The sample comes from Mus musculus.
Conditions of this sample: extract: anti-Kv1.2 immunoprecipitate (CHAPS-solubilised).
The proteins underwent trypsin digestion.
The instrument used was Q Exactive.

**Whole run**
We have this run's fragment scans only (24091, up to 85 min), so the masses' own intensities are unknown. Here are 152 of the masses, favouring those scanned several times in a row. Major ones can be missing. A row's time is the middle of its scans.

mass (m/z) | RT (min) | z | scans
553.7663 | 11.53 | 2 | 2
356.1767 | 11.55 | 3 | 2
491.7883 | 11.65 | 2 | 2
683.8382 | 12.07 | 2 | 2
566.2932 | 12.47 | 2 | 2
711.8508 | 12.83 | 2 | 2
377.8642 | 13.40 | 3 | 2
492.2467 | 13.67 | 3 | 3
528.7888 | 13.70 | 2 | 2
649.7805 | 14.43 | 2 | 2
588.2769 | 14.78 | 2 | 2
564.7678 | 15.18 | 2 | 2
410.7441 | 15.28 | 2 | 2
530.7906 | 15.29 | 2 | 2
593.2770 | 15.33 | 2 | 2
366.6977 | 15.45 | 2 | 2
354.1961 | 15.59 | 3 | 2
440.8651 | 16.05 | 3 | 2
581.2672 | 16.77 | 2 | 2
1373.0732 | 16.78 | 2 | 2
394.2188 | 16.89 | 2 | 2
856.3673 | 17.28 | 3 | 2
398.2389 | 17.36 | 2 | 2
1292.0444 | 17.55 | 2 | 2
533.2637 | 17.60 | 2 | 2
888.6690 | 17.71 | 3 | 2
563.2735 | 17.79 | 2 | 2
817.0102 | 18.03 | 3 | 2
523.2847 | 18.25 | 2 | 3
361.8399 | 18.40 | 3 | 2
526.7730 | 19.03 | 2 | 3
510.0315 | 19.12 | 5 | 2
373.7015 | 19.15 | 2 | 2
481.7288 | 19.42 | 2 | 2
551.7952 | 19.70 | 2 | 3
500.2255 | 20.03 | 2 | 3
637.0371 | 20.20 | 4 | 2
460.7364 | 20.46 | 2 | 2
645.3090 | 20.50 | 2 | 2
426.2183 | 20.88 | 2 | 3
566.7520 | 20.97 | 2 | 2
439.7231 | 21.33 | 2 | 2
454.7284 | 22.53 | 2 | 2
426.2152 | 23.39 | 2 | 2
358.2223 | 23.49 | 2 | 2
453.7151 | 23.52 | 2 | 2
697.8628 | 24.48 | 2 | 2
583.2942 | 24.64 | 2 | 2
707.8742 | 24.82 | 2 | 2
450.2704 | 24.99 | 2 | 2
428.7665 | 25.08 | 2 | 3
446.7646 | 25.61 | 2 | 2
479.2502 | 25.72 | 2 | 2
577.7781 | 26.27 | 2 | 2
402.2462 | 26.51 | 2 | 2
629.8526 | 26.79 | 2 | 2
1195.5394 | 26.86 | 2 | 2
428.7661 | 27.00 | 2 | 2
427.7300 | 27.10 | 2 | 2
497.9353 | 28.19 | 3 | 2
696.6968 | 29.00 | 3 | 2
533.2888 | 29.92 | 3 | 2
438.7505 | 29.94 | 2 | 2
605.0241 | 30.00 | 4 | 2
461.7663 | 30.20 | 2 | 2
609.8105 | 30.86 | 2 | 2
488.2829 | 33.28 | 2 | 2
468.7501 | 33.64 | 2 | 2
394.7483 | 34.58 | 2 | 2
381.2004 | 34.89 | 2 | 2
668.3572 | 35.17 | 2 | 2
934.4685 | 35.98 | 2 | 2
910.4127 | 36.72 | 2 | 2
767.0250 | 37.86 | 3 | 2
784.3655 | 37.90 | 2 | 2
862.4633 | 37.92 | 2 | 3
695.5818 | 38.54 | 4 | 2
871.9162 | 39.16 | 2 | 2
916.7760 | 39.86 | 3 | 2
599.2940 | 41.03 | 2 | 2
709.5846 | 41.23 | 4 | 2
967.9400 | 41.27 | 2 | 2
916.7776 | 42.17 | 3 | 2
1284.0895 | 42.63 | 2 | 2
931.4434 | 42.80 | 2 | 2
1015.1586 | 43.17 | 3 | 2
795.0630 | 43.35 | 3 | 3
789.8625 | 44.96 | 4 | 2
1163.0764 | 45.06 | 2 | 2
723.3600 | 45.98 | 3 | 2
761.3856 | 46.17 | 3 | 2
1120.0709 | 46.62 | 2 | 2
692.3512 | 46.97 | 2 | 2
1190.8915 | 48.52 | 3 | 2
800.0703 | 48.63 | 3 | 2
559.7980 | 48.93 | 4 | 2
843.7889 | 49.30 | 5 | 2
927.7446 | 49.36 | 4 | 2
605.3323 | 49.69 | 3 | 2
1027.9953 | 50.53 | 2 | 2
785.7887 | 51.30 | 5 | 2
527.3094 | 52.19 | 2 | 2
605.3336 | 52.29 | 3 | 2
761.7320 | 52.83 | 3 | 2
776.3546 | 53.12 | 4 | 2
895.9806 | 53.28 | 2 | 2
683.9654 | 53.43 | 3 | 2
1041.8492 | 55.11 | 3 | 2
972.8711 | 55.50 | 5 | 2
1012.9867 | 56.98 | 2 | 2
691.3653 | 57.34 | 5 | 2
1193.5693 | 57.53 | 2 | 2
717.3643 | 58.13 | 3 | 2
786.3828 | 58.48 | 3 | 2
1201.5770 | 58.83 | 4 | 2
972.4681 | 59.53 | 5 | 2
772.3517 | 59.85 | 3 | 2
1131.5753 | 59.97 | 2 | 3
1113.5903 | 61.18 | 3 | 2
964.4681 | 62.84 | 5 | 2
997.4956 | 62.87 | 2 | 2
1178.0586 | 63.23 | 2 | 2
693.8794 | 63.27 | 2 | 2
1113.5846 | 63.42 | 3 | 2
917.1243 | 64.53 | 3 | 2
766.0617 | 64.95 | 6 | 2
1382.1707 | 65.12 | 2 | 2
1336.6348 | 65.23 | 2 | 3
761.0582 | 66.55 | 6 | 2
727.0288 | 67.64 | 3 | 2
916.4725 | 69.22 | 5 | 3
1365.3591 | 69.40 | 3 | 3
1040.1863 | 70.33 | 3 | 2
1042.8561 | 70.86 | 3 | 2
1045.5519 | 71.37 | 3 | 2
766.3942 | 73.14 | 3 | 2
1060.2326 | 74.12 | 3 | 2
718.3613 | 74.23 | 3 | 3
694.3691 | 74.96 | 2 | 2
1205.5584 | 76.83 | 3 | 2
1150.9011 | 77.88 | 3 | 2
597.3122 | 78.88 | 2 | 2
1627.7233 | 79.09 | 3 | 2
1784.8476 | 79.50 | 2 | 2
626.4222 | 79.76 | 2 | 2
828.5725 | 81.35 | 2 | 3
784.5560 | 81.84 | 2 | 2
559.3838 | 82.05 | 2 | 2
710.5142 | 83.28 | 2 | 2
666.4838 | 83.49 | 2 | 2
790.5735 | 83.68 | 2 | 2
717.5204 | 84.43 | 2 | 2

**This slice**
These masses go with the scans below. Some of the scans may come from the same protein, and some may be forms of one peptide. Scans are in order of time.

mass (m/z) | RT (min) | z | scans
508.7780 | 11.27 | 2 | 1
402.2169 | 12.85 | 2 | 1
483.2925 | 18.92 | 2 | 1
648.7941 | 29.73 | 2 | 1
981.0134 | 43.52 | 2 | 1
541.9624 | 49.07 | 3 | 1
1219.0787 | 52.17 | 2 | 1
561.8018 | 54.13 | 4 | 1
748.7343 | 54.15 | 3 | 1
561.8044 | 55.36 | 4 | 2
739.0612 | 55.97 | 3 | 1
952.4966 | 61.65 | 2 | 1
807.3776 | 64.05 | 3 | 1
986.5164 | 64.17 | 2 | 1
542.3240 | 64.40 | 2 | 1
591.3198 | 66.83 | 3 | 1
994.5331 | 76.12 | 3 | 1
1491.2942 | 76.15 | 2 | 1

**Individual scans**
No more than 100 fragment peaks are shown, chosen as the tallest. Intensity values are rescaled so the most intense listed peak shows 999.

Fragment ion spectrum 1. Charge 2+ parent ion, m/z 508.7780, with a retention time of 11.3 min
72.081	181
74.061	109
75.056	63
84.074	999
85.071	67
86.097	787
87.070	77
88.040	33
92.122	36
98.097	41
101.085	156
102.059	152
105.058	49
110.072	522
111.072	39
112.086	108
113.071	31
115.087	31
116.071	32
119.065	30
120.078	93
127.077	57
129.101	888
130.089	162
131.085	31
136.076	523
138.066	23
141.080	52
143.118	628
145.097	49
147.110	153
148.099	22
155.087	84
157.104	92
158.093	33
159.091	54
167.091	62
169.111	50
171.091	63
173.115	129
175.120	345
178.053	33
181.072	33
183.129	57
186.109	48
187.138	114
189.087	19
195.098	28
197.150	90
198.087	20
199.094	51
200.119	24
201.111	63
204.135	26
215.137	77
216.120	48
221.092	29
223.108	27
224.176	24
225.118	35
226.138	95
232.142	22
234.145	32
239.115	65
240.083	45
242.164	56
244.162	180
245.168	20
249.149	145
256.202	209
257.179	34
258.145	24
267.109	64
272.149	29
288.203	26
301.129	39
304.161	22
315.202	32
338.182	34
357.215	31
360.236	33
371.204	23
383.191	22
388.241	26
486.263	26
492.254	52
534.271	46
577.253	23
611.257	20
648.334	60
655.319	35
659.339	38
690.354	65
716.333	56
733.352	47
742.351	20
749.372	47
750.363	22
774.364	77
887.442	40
Fragment assignments: no ion series assigned
Best candidate: no confident match

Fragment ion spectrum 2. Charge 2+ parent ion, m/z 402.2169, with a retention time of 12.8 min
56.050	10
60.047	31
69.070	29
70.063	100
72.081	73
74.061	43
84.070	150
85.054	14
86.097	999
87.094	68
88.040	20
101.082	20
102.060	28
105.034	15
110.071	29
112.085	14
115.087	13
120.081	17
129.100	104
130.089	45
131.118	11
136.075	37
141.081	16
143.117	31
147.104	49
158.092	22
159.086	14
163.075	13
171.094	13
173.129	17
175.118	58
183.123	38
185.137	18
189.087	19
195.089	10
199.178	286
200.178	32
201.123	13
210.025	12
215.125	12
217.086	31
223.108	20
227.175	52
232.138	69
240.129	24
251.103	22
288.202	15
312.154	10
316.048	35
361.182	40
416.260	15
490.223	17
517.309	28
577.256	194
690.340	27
Fragment assignments:
- 175.118: y1 +R
- 232.138: y2 +G
- 361.182: y3 +E
- 490.223: y4 +E
- 577.256: y5 +S
- 690.340: y6 +L
- 227.175: b2 +IL
- 158.092: y1-NH3
- 199.178: a2
- 173.129: LS-CO internal
- 201.123: LS internal
- 86.097: immonium L/I
Best candidate: ILSEEGR (confident)

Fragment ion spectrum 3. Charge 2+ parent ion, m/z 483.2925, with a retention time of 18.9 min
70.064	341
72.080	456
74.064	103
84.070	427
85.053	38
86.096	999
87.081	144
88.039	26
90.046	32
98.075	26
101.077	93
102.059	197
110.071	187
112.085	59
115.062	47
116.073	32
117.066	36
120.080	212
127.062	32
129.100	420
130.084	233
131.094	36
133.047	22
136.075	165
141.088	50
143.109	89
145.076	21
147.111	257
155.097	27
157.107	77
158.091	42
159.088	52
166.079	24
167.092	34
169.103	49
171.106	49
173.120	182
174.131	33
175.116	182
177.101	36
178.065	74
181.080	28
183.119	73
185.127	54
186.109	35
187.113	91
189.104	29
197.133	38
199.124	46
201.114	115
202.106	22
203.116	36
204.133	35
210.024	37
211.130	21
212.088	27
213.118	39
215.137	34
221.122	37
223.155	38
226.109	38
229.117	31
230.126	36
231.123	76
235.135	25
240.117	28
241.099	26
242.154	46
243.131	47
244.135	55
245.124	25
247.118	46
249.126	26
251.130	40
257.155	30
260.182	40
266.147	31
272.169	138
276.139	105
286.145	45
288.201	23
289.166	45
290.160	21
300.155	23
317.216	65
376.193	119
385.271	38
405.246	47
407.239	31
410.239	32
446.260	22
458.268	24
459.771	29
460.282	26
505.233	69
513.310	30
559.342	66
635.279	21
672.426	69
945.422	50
Fragment assignments:
- 147.111: y1 +K
- 317.216: y3 +GL
- 446.260: y4 +E
- 559.342: y5 +I
- 672.426: y6 +I
- 405.246: y7++ +H
- 407.239: b3 +K[+27.9949]HI
- 410.239: b7++
- 130.084: y1-NH3
- 300.155: IEG internal
- 86.096: immonium L/I
- 110.071: immonium H
Best candidate: K[+27.9949]HIIEGLK (tentative); [+27.9949]-KHIIEGLK (doubtful)

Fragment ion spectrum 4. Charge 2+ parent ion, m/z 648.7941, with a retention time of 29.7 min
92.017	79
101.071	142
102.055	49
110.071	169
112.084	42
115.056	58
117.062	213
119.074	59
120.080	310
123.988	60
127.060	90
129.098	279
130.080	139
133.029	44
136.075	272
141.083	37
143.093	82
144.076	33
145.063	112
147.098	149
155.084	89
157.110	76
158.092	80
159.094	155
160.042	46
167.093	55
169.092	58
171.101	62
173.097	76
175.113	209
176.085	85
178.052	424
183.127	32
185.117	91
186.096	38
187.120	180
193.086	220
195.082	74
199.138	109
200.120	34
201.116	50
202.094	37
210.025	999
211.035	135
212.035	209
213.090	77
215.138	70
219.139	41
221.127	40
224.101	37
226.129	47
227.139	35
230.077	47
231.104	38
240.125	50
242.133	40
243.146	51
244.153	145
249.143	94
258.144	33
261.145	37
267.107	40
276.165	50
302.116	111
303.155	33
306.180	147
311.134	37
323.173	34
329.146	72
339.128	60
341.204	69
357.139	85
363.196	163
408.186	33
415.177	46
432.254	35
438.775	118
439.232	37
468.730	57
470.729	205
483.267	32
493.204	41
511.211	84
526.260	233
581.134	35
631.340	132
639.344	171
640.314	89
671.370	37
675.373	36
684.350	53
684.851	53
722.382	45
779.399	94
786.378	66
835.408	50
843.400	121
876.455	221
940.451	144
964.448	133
Fragment assignments:
- 276.165: y2 +TR
- 363.196: y3 +S
- 526.260: y4 +Y
- 639.344: y5 +I
- 786.378: y6 +M[+15.9949]
- 843.400: y7 +G
- 940.451: y8 +P
- 470.729: y8++
- 357.139: b4
- 511.211: b6 +PG
- 158.092: y1-NH3
- 722.382: y6-CH4SO
- 779.399: y7-CH4SO
- 876.455: y8-CH4SO
- 339.128: b4-H2O
- 493.204: b6-H2O
- 329.146: a4
- 101.071: immonium Q
- 136.075: immonium Y
Best candidate: [-17.0265]-QTGSPGM[+15.9949]IYSTR (confident)

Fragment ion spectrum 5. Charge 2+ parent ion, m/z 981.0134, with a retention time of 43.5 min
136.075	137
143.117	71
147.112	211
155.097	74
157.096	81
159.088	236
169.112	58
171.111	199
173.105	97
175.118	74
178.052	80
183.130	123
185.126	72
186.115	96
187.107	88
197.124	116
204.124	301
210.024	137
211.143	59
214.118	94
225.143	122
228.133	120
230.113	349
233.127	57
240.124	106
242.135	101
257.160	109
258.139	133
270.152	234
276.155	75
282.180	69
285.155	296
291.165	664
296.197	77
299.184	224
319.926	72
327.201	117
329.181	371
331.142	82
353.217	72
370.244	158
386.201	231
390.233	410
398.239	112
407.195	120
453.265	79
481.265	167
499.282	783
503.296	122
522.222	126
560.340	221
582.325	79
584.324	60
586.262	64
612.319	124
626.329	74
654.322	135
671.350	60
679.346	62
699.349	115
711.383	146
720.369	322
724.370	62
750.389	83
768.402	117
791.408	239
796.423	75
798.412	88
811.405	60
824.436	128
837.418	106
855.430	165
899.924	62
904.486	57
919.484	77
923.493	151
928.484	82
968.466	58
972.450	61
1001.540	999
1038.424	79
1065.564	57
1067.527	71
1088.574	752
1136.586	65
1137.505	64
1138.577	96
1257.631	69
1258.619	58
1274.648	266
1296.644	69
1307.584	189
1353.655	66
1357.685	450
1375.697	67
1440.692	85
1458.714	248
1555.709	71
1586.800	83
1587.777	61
Fragment assignments:
- 147.112: y1 +K
- 291.165: y3 +SG
- 390.233: y4 +V
- 560.340: y6 +GI
- 720.369: y7 +C[+57.0215]
- 791.408: y8 +A
- 904.486: y9 +L
- 1001.540: y10 +P
- 1088.574: y11 +S
- 1274.648: y12 +W
- 1375.697: y13 +T
- 171.111: b2 +IG
- 327.201: b4 +VG
- 398.239: b5 +A
- 187.107: y2-NH3
- 1257.631: y12-NH3
- 1357.685: y13-H2O
- 679.346: y13-H2O++
- 143.117: a2
- 370.244: a5
- 214.118: GVG internal
- 228.133: VGA internal
- 282.180: PLA internal
- 285.155: GVGA internal
- 331.142: C[+57.0215]GI internal
- 612.319: PLAC[+57.0215]GI internal
Best candidate: IGVGAM[+57.0215]TWSPLAC[+57.0215]GIVSGK (tentative); [+57.0215]-IGVGAMTWSPLAC[+57.0215]GIVSGK (doubtful)

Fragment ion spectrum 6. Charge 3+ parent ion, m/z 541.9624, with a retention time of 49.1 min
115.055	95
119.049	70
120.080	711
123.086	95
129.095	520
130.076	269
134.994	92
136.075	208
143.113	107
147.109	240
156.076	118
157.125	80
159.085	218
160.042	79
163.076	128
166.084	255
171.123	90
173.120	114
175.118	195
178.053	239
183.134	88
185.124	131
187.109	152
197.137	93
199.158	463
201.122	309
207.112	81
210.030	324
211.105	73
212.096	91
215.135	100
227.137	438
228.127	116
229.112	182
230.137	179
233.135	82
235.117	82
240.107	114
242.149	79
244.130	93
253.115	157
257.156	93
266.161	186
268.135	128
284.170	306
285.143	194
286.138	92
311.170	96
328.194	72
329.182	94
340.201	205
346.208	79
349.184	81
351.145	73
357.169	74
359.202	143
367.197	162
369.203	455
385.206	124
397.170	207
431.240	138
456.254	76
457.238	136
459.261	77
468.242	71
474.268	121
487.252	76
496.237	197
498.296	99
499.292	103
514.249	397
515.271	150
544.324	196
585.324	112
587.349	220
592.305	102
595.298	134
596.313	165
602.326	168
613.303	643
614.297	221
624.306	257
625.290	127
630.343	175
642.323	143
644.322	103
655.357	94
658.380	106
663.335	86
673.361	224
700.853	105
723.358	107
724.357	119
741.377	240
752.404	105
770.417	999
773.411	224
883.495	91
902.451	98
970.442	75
Fragment assignments:
- 284.170: y2 +HK
- 431.240: y3 +F
- 544.324: y4 +L
- 673.361: y5 +E
- 770.417: y6 +P
- 883.495: y7 +L
- 286.138: b2 +[+27.9949]-EK
- 385.206: b3 +V
- 514.249: b4 +E
- 741.377: b6 +VQ
- 266.161: y2-H2O
- 655.357: y5-H2O
- 752.404: y6-H2O
- 367.197: b3-H2O
- 496.237: b4-H2O
- 595.298: b5-H2O
- 723.358: b6-H2O
- 724.357: b6-NH3
- 468.242: QLPE internal
- 487.252: PELF internal
- 120.080: immonium F
Best candidate: [+27.9949]-EKVEVQLPELFHK (fairly confident)

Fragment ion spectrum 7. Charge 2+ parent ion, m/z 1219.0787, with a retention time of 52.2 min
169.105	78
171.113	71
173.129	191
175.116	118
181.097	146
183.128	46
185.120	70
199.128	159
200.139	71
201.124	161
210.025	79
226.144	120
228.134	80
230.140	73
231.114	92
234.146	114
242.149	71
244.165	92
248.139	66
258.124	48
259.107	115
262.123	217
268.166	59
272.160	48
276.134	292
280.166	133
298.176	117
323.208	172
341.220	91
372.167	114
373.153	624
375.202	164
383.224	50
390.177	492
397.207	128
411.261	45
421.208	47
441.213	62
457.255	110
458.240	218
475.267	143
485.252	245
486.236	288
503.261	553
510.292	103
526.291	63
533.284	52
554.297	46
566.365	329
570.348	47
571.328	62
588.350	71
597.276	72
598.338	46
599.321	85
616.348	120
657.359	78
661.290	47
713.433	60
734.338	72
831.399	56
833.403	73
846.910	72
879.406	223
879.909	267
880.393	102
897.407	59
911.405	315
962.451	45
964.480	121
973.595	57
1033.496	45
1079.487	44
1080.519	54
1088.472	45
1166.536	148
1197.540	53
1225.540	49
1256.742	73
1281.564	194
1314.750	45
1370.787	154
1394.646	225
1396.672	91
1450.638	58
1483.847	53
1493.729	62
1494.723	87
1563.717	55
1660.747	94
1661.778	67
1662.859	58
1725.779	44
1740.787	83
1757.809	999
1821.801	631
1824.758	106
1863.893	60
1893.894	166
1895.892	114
Fragment assignments:
- 175.116: y1 +R
- 597.276: y4 +M[+15.9949]FQ
- 734.338: y5 +H
- 897.407: y6 +Y
- 1225.540: y9 +QAE
- 1821.801: y14
- 911.405: y14++
- 276.134: b2 +QF
- 390.177: b3 +N
- 503.261: b4 +L
- 616.348: b5 +I
- 533.284: y4-CH4SO
- 833.403: y6-CH4SO
- 962.451: y7-CH4SO
- 1660.747: y13-CH4SO
- 1757.809: y14-CH4SO
- 879.406: y14-CH4SO++
- 258.124: b2-H2O
- 259.107: b2-NH3
- 372.167: b3-H2O
- 373.153: b3-NH3
- 485.252: b4-H2O
- 486.236: b4-NH3
- 598.338: b5-H2O
- 599.321: b5-NH3
- 248.139: a2
- 475.267: a4
- 588.350: a5
- 341.220: NLI internal
- 375.202: FNL internal
- 879.909: y14-CH4SO++ 13C
Best candidate: QFNLIPPIC[+57.0215]EQAEYHM[+15.9949]FQR (confident)

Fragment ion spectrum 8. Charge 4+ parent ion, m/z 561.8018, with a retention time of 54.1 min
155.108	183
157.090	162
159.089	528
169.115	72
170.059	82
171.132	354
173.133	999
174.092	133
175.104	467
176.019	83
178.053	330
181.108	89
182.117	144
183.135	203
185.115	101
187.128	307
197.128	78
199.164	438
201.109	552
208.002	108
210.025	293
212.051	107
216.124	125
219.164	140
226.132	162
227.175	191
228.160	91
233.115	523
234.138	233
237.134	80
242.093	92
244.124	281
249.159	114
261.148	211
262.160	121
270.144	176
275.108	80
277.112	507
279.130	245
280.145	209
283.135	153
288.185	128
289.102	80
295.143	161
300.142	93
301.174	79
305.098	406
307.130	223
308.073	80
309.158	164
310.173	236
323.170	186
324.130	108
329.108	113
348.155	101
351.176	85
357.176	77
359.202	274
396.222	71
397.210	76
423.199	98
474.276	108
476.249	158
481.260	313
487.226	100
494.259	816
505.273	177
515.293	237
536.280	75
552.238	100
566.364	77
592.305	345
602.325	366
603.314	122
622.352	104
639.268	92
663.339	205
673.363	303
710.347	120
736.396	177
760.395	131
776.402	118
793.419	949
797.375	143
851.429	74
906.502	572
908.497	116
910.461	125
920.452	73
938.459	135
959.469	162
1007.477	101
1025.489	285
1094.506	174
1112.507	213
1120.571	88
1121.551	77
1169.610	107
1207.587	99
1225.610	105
Fragment assignments:
- 397.210: y3 +YSK
- 494.259: y4 +P
- 622.352: y5 +K
- 736.396: y6 +N
- 793.419: y7 +G
- 906.502: y8 +L
- 910.461: b8
- 1225.610: b11 +IDS
- 476.249: y4-H2O
- 602.325: y11-H2O++
- 270.144: b3-H2O
- 357.176: b4-H2O
- 1120.571: b10-H2O
- 1207.587: b11-H2O
Best candidate: LSSSIVH[+57.0215]EIDSILGNKPYSK (doubtful); LSSSIVHE[+57.0215]IDSILGNKPYSK (doubtful)

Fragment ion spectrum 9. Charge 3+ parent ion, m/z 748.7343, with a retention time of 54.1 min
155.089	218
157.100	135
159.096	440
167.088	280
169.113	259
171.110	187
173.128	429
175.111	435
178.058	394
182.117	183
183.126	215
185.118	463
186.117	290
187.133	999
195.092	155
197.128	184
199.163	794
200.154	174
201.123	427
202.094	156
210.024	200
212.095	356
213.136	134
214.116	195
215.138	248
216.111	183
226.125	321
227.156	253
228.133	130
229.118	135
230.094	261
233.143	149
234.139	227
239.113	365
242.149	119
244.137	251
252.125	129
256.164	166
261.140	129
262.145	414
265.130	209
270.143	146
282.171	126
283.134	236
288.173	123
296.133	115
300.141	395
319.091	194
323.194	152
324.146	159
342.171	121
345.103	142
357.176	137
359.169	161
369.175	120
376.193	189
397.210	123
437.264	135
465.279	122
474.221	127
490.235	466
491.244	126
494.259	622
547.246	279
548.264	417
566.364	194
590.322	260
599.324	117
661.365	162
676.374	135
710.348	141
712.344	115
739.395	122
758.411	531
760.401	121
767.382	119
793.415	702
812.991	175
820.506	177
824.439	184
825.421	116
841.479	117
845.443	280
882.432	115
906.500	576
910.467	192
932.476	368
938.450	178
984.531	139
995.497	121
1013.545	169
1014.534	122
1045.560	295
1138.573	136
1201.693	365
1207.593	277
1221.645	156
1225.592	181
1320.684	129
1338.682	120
Fragment assignments:
- 397.210: y3 +YSK
- 494.259: y4 +P
- 793.415: y7 +GNK
- 906.500: y8 +L
- 1221.645: y11 +DSI
- 201.123: b2 +LS
- 910.467: b8
- 1138.573: b10 +ID
- 1225.592: b11 +S
- 1338.682: b12 +I
- 270.143: b3-H2O
- 357.176: b4-H2O
- 1207.593: b11-H2O
- 1320.684: b12-H2O
- 173.128: a2
Best candidate: LSSSIVH[+57.0215]EIDSILGNKPYSK (doubtful); LSSSIVHE[+57.0215]IDSILGNKPYSK (doubtful)

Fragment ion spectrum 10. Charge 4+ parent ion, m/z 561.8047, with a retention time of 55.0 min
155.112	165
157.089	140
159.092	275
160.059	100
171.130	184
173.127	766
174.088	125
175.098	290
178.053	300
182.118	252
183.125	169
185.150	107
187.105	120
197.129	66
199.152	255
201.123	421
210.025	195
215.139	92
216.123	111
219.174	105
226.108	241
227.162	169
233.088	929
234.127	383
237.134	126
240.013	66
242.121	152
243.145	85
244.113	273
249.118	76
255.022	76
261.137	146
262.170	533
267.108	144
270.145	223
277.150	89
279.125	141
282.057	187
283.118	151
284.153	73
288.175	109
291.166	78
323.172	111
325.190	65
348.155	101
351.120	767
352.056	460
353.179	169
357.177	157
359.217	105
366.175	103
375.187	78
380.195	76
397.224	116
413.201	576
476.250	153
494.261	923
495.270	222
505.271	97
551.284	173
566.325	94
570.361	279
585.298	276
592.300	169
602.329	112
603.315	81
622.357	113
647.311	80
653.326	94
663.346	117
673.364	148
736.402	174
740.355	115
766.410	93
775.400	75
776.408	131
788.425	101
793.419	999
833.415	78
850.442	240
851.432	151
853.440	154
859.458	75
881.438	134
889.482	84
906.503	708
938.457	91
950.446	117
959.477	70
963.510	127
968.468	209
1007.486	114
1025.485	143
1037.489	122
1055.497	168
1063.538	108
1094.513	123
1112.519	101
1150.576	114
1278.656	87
Fragment assignments:
- 494.261: y4
- 622.357: y5 +K
- 736.402: y6 +N
- 793.419: y7 +G
- 906.503: y8 +L
- 1278.656: y11 +D[+57.0215]SI
- 201.123: b2 +LS
- 375.187: b4 +SS
- 853.440: b8
- 476.250: y4-H2O
- 889.482: y8-NH3
- 270.145: b3-H2O
- 357.177: b4-H2O
- 173.127: a2
- 348.155: PYS internal
- 366.175: VHE internal
- 380.195: HEI internal
Best candidate: LSSSIVHEID[+57.0215]SILGNKPYSK (doubtful)

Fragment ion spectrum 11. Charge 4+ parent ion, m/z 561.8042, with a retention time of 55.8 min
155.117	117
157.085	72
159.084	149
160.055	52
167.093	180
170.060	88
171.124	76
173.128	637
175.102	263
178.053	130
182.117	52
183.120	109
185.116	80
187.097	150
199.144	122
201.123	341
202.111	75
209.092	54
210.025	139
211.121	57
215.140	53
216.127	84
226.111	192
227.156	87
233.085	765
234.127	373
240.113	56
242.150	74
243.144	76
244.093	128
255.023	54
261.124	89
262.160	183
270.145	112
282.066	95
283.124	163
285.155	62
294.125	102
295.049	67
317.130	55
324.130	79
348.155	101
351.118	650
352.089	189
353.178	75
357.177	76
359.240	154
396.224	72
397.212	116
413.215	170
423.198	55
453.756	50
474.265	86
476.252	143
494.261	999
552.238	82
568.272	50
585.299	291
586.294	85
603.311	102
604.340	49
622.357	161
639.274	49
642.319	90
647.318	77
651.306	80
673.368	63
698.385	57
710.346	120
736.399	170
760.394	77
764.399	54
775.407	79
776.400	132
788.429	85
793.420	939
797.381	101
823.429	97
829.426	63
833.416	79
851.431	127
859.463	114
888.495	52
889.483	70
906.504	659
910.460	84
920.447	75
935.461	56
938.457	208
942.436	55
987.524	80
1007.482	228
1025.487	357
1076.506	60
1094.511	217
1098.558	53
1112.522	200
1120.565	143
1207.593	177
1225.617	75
Fragment assignments:
- 397.212: y3 +YSK
- 494.261: y4 +P
- 622.357: y5 +K
- 736.399: y6 +N
- 793.420: y7 +G
- 906.504: y8 +L
- 453.756: y8++
- 829.426: y14++
- 201.123: b2 +LS
- 910.460: b8
- 476.252: y4-H2O
- 604.340: y5-H2O
- 775.407: y7-H2O
- 776.400: y7-NH3
- 888.495: y8-H2O
- 889.483: y8-NH3
- 270.145: b3-H2O
- 357.177: b4-H2O
- 1120.565: b10-H2O
- 1207.593: b11-H2O
- 173.128: a2
- 285.155: LGN internal
- 348.155: PYS internal
- 423.198: VH[+57.0215]E internal
- 552.238: H[+57.0215]EID internal
Best candidate: LSSSIVH[+57.0215]EIDSILGNKPYSK (tentative); LSSSIVHE[+57.0215]IDSILGNKPYSK (doubtful); LSSSIVHEID[+57.0215]SILGNKPYSK (doubtful)

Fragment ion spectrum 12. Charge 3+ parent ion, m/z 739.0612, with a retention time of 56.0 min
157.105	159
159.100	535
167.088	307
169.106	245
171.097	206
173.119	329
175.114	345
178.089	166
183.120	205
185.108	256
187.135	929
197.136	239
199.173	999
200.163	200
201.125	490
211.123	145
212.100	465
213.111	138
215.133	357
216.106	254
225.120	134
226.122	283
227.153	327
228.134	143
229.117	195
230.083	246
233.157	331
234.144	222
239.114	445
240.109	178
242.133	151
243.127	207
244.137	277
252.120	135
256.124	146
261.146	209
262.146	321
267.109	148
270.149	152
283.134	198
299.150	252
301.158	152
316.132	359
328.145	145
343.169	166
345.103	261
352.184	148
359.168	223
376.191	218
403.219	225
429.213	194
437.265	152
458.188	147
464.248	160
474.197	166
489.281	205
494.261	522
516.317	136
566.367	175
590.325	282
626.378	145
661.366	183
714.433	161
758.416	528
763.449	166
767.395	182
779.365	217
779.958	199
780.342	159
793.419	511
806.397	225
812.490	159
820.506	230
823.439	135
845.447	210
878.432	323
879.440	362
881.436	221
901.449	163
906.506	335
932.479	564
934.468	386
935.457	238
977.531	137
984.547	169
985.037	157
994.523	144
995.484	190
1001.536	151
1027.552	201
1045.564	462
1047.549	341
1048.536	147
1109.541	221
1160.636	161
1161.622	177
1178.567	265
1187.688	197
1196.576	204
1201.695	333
Fragment assignments:
- 234.144: y2 +SK
- 494.261: y4 +PY
- 793.419: y7 +GNK
- 906.506: y8 +L
- 201.125: b2 +LS
- 881.436: b8
- 994.523: b9 +I
- 1109.541: b10 +D
- 1196.576: b11 +S
- 270.149: b3-H2O
- 1178.567: b11-H2O
Best candidate: LSSS[+27.9949]IVHEIDSILGNKPYSK (doubtful); LSS[+27.9949]SIVHEIDSILGNKPYSK (doubtful); LS[+27.9949]SSIVHEIDSILGNKPYSK (doubtful)

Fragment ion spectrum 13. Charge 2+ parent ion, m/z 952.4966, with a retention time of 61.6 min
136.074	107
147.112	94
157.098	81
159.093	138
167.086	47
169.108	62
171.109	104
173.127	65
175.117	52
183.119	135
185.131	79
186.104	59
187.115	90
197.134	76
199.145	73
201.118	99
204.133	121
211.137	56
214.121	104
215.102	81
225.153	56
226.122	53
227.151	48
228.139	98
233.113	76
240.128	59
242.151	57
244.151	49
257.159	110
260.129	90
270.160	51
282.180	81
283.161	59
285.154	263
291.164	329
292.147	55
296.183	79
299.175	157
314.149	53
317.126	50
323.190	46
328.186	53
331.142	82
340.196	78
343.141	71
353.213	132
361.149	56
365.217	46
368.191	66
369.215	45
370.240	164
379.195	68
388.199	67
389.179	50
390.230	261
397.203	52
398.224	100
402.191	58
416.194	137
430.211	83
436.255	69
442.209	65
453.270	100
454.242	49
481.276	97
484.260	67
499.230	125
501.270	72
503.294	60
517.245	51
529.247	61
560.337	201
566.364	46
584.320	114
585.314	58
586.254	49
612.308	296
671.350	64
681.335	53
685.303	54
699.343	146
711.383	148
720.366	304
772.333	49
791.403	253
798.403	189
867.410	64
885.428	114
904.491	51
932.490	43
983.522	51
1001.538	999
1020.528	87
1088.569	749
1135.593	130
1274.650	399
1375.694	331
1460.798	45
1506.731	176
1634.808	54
Fragment assignments:
- 147.112: y1 +K
- 204.133: y2 +G
- 291.164: y3 +S
- 390.230: y4 +V
- 560.337: y6 +GI
- 720.366: y7 +C[+57.0215]
- 791.403: y8 +A
- 904.491: y9 +L
- 1001.538: y10 +P
- 501.270: y10++
- 1088.569: y11 +S
- 1274.650: y12 +W
- 1375.694: y13 +T
- 1506.731: y14 +M
- 171.109: b2 +IG
- 983.522: y10-H2O
- 612.308: b7-H2O
- 885.428: b9-H2O
- 282.180: PLA internal
- 285.154: GVGA internal
- 331.142: C[+57.0215]GI internal
- 361.149: GAMT internal
- 430.211: C[+57.0215]GIV internal
- 442.209: PLAC[+57.0215] internal
- 499.230: PLAC[+57.0215]G internal
- 159.093: immonium W
Best candidate: IGVGAMTWSPLAC[+57.0215]GIVSGK (confident)

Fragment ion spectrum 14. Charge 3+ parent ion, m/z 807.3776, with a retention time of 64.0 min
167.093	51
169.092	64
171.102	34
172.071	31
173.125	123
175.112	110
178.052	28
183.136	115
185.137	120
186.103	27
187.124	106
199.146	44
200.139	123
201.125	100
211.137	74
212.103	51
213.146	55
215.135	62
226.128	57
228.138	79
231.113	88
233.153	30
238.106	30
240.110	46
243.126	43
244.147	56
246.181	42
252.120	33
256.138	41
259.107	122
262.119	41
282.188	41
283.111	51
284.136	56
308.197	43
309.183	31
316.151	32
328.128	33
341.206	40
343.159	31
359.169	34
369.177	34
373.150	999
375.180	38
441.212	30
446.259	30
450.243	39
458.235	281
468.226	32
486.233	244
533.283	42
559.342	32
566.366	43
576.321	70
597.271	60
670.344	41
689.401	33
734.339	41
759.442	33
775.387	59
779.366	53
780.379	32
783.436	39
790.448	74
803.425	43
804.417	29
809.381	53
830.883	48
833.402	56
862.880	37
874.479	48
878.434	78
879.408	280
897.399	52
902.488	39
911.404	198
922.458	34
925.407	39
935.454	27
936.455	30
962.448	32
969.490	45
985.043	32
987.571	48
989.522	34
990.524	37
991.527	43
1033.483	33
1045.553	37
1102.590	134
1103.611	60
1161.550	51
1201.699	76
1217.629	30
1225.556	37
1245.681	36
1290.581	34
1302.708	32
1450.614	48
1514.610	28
Relative to scan 7, the neutral mass is about 17.03 Da lighter. Recurring here: scan 7's y5, y6 and y14++. Shifted by that mass: scan 7's b2 to 259.107, b3 to 373.150, b4 to 486.233.
Fragment assignments:
- 450.243: y3 +FQR
- 734.339: y5 +HM[+15.9949]
- 897.399: y6 +Y
- 1514.610: y11
- 862.880: y13++ +PI
- 911.404: y14++ +P
- 259.107: b2 +[-17.0265]-QF
- 373.150: b3 +N
- 486.233: b4 +L
- 533.283: y4-CH4SO
- 670.344: y5-CH4SO
- 833.402: y6-CH4SO
- 962.448: y7-CH4SO
- 1033.483: y8-CH4SO
- 1290.581: y10-CH4SO
- 1450.614: y11-CH4SO
- 830.883: y13-CH4SO++
- 879.408: y14-CH4SO++
- 468.226: b4-H2O
- 231.113: a2
- 458.235: a4
- 308.197: IPP internal
- 597.271: PPIC[+57.0215]E internal
Best candidate: [-17.0265]-QFNLIPPIC[+57.0215]EQAEYHM[+15.9949]FQR (confident)

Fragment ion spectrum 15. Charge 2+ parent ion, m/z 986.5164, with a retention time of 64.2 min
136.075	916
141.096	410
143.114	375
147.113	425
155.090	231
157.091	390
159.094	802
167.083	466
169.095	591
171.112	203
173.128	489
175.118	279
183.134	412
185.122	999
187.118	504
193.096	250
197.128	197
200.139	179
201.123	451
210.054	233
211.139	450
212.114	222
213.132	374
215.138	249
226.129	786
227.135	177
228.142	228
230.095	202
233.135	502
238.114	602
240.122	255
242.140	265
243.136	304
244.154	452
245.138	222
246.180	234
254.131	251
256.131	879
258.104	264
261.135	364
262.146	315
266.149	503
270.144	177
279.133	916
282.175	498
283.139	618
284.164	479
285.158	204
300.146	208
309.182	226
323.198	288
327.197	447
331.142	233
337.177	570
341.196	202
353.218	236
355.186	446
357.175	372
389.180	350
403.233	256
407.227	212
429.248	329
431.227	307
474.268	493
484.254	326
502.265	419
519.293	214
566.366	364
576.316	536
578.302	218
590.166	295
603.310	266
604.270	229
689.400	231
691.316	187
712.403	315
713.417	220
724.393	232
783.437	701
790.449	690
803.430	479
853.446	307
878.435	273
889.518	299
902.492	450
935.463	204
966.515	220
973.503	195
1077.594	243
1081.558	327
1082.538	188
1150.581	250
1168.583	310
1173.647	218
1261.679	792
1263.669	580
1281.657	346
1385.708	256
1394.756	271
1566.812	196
Fragment assignments:
- 279.133: y2 +PY
- 407.227: y3 +K
- 578.302: y5 +GN
- 1385.708: y12
- 201.123: b2 +LS
- 724.393: b7
- 853.446: b8 +E
- 966.515: b9 +I
- 1081.558: b10 +D
- 1168.583: b11 +S
- 1281.657: b12 +I
- 1394.756: b13 +L
- 270.144: b3-H2O
- 357.175: b4-H2O
- 1150.581: b11-H2O
- 1263.669: b12-H2O
- 173.128: a2
- 136.075: immonium Y
Best candidate: LSSSIVHEIDSILGNKPY (confident)

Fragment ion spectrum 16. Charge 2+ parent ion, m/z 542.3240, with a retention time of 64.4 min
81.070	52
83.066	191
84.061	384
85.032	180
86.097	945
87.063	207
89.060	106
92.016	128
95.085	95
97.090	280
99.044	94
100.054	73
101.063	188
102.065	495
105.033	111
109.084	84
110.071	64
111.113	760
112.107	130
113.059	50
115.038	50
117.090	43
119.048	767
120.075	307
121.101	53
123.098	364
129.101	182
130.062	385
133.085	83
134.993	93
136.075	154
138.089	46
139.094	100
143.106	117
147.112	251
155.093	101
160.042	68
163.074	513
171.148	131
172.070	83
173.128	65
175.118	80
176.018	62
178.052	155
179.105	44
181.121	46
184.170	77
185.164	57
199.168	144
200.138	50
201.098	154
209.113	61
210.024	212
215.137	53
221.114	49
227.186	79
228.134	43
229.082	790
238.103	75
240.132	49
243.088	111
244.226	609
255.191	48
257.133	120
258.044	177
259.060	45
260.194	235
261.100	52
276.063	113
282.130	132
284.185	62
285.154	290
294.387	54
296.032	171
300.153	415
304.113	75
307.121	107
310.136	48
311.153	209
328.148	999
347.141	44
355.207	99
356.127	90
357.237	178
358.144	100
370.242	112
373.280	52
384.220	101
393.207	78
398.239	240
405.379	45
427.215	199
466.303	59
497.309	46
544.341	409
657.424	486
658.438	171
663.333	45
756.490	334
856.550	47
Fragment assignments:
- 147.112: y1 +K
- 260.194: y2 +I
- 373.280: y3 +I
- 544.341: y5 +GN
- 657.424: y6 +L
- 756.490: y7 +V
- 229.082: b2 +[+27.9949]-AE
- 328.148: b3 +V
- 427.215: b4 +V
- 129.101: y1-H2O
- 310.136: b3-H2O
- 300.153: a3
- 285.154: LGN internal
- 384.220: VLGN internal
- 398.239: LGNI internal
- 86.097: immonium L/I
Best candidate: [+27.9949]-AEVVLGNIIK (leaning)

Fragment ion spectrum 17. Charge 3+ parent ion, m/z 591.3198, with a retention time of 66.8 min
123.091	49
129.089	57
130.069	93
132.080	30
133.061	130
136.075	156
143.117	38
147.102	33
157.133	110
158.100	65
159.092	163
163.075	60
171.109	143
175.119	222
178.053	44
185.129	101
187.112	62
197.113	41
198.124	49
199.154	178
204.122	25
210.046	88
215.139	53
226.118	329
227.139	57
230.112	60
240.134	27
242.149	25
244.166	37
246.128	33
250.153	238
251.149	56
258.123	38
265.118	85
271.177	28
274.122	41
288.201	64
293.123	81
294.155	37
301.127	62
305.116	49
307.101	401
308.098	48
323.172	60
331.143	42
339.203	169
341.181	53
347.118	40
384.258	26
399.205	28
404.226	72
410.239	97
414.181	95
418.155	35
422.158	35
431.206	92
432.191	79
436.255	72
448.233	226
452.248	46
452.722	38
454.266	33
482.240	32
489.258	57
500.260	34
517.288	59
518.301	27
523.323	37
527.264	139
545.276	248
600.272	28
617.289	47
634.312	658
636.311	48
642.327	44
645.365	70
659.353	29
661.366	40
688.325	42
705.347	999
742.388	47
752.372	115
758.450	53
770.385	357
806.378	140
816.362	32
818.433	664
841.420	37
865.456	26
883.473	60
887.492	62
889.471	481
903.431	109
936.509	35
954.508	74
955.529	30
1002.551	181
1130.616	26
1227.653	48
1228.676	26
Fragment assignments:
- 175.119: y1 +R
- 288.201: y2 +L
- 448.233: y3 +C[+57.0215]
- 634.312: y4 +W
- 705.347: y5 +A
- 818.433: y6 +I
- 889.471: y7 +A
- 1002.551: y8 +L
- 1130.616: y9 +Q
- 1227.653: y10 +P
- 331.143: b3 +LGC[+57.0215]
- 432.191: b4 +T
- 545.276: b5 +L
- 642.327: b6 +P
- 770.385: b7 +Q
- 883.473: b8 +L
- 954.508: b9 +A
- 271.177: y2-NH3
- 431.206: y3-NH3
- 617.289: y4-NH3
- 688.325: y5-NH3
- 414.181: b4-H2O
- 527.264: b5-H2O
- 752.372: b7-H2O
- 865.456: b8-H2O
- 143.117: a2
- 742.388: a7
- 157.133: LA-CO internal
- 185.129: LA internal
- 198.124: PQ-CO internal
- 215.139: TL internal
- 226.118: PQ internal
- 242.149: QL internal
- 246.128: C[+57.0215]L-CO internal
- 258.123: AW internal
- 274.122: C[+57.0215]L internal
- 339.203: LPQ internal
- 347.118: WC[+57.0215] internal
- 410.239: PQLA internal
- 418.155: AWC[+57.0215] internal
- 523.323: PQLAI internal
- 159.092: immonium W
Best candidate: LGC[+57.0215]TLPQLAIAWC[+57.0215]LR (confident)

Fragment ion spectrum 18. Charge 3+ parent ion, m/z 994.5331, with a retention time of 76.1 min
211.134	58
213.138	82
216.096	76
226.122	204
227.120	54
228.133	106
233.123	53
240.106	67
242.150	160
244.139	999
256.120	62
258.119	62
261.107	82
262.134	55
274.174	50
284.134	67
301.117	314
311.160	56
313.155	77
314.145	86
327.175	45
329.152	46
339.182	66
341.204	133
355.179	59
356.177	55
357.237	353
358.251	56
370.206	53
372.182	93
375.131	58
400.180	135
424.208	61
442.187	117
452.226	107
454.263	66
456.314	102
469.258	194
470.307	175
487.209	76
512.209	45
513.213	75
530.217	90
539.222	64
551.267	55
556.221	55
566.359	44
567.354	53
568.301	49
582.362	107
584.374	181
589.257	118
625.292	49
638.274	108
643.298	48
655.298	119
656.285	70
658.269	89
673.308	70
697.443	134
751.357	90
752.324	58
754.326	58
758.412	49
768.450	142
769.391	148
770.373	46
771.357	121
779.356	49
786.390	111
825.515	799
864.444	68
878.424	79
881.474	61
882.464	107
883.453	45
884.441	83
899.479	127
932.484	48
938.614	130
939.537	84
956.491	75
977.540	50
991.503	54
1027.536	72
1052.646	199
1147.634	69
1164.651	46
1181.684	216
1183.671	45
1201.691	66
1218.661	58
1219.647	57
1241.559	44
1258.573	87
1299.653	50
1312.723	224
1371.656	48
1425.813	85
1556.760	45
Fragment assignments:
- 456.314: y4
- 584.374: y5 +Q
- 825.515: y8 +GAI
- 938.614: y9 +I
- 1052.646: y10 +N
- 1181.684: y11 +E
- 1312.723: y12 +M
- 1425.813: y13 +L
- 301.117: b3 +NEG
- 400.180: b4 +V
- 487.209: b5 +S
- 673.308: b7 +SV
- 786.390: b8 +L
- 899.479: b9 +L
- 956.491: b10 +G
- 1027.536: b11 +A
- 1299.653: b14 +SNA
- 1556.760: b16 +EQ
- 567.354: y5-NH3
- 1164.651: y11-NH3
- 768.450: y14-H2O++
- 655.298: b7-H2O
- 656.285: b7-NH3
- 881.474: b9-H2O
- 882.464: b9-NH3
- 216.096: a2
- 242.150: LGA internal
- 370.206: GAIQ internal
- 375.131: MEN internal
Best candidate: NEGVSSVLLGASNAEQLMENIGAIQVLPK (confident)

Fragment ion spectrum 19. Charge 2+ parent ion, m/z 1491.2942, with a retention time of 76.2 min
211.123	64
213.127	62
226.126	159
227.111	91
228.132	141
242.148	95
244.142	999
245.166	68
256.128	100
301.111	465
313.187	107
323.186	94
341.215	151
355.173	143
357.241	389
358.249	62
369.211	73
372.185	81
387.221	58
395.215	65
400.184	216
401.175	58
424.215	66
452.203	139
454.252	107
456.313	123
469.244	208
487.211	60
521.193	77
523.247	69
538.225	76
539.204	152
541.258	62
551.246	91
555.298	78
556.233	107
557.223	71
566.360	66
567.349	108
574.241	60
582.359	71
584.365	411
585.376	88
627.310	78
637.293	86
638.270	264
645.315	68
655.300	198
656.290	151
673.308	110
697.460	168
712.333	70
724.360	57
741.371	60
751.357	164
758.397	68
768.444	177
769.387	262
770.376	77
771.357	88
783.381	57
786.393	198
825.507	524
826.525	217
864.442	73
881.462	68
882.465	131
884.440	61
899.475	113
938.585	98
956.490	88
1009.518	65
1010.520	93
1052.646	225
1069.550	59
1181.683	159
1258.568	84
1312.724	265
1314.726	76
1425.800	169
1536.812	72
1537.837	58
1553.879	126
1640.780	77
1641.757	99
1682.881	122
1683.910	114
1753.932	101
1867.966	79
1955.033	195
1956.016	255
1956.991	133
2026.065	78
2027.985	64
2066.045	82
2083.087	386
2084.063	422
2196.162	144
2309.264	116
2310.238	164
Same neutral mass as scan 18, at another charge and at about the same time. Shared peaks include scan 18's b10, y4, y5, y8, y10, y11, y12 and y13.
Fragment assignments:
- 357.241: y3 +LPK
- 456.313: y4 +V
- 584.365: y5 +Q
- 697.460: y6 +I
- 825.507: y8 +GA
- 938.585: y9 +I
- 1052.646: y10 +N
- 1181.683: y11 +E
- 1312.724: y12 +M
- 1425.800: y13 +L
- 1553.879: y14 +Q
- 1682.881: y15 +E
- 1753.932: y16 +A
- 1867.966: y17 +N
- 1955.033: y18 +S
- 2026.065: y19 +A
- 2083.087: y20 +G
- 2196.162: y21 +L
- 2309.264: y22 +L
- 301.111: b3 +NEG
- 400.184: b4 +V
- 487.211: b5 +S
- 574.241: b6 +S
- 673.308: b7 +V
- 786.393: b8 +L
- 899.475: b9 +L
- 956.490: b10 +G
- 567.349: y5-NH3
- 1536.812: y14-NH3
- 768.444: y14-H2O++
- 2066.045: y20-NH3
- 556.233: b6-H2O
- 557.223: b6-NH3
- 655.300: b7-H2O
- 656.290: b7-NH3
- 769.387: b8-NH3
- 881.462: b9-H2O
- 882.465: b9-NH3
- 1009.518: b11-H2O
- 1010.520: b11-NH3
- 372.185: a4
- 645.315: a7
- 758.397: a8
- 228.132: NI internal
- 242.148: QL internal
- 313.187: AIQ internal
- 341.215: IQV internal
- 387.221: SSVL internal
Best candidate: NEGVSSVLLGASNAEQLMENIGAIQVLPK (confident)

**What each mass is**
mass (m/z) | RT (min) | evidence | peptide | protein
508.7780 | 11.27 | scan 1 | unknown | -
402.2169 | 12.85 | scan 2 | ILSEEGR | Kcnab2
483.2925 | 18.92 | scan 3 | K[+27.9949]HIIEGLK (only a guess) | Kcnab2 (or a close relative), if the peptide is right
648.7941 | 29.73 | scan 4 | [-17.0265]-QTGSPGM[+15.9949]IYSTR | Kcnab2
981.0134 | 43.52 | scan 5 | IGVGAM[+57.0215]TWSPLAC[+57.0215]GIVSGK (only a guess) | Kcnab2, if the peptide is right
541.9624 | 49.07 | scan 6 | [+27.9949]-EKVEVQLPELFHK | Kcnab2
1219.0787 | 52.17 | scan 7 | QFNLIPPIC[+57.0215]EQAEYHM[+15.9949]FQR | Kcnab2
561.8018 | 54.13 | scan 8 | LSSSIVH[+57.0215]EIDSILGNKPYSK (only a guess) | Kcnab2, if the peptide is right
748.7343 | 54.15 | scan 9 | LSSSIVH[+57.0215]EIDSILGNKPYSK (only a guess) | Kcnab2, if the peptide is right
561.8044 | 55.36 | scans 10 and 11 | LSSSIVH[+57.0215]EIDSILGNKPYSK (only a guess) | Kcnab2, if the peptide is right
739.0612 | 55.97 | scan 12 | LSSS[+27.9949]IVHEIDSILGNKPYSK (only a guess) | Kcnab2, if the peptide is right
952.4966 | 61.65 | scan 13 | IGVGAMTWSPLAC[+57.0215]GIVSGK | Kcnab2
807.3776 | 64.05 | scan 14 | [-17.0265]-QFNLIPPIC[+57.0215]EQAEYHM[+15.9949]FQR | Kcnab2
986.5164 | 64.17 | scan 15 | LSSSIVHEIDSILGNKPY | Kcnab2
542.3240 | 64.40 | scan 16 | [+27.9949]-AEVVLGNIIK (uncertain) | Kcnab2, if the peptide is right
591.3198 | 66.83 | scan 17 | LGC[+57.0215]TLPQLAIAWC[+57.0215]LR | Kcnab2
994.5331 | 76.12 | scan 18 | NEGVSSVLLGASNAEQLMENIGAIQVLPK | Kcnab2
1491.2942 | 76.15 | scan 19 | NEGVSSVLLGASNAEQLMENIGAIQVLPK | Kcnab2

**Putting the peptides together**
- Scans 2, 4, 6, 7, 13, 14, 15, 17, 18 and 19: 8 peptides of Voltage-gated potassium channel subunit beta-2 (Kcnab2, P62482). These scans cover residues 17-28, 204-254, 277-283 and 299-360 of its 367 residues. Scans 3, 5, 8, 9, 10, 11, 12 and 16 may belong here too.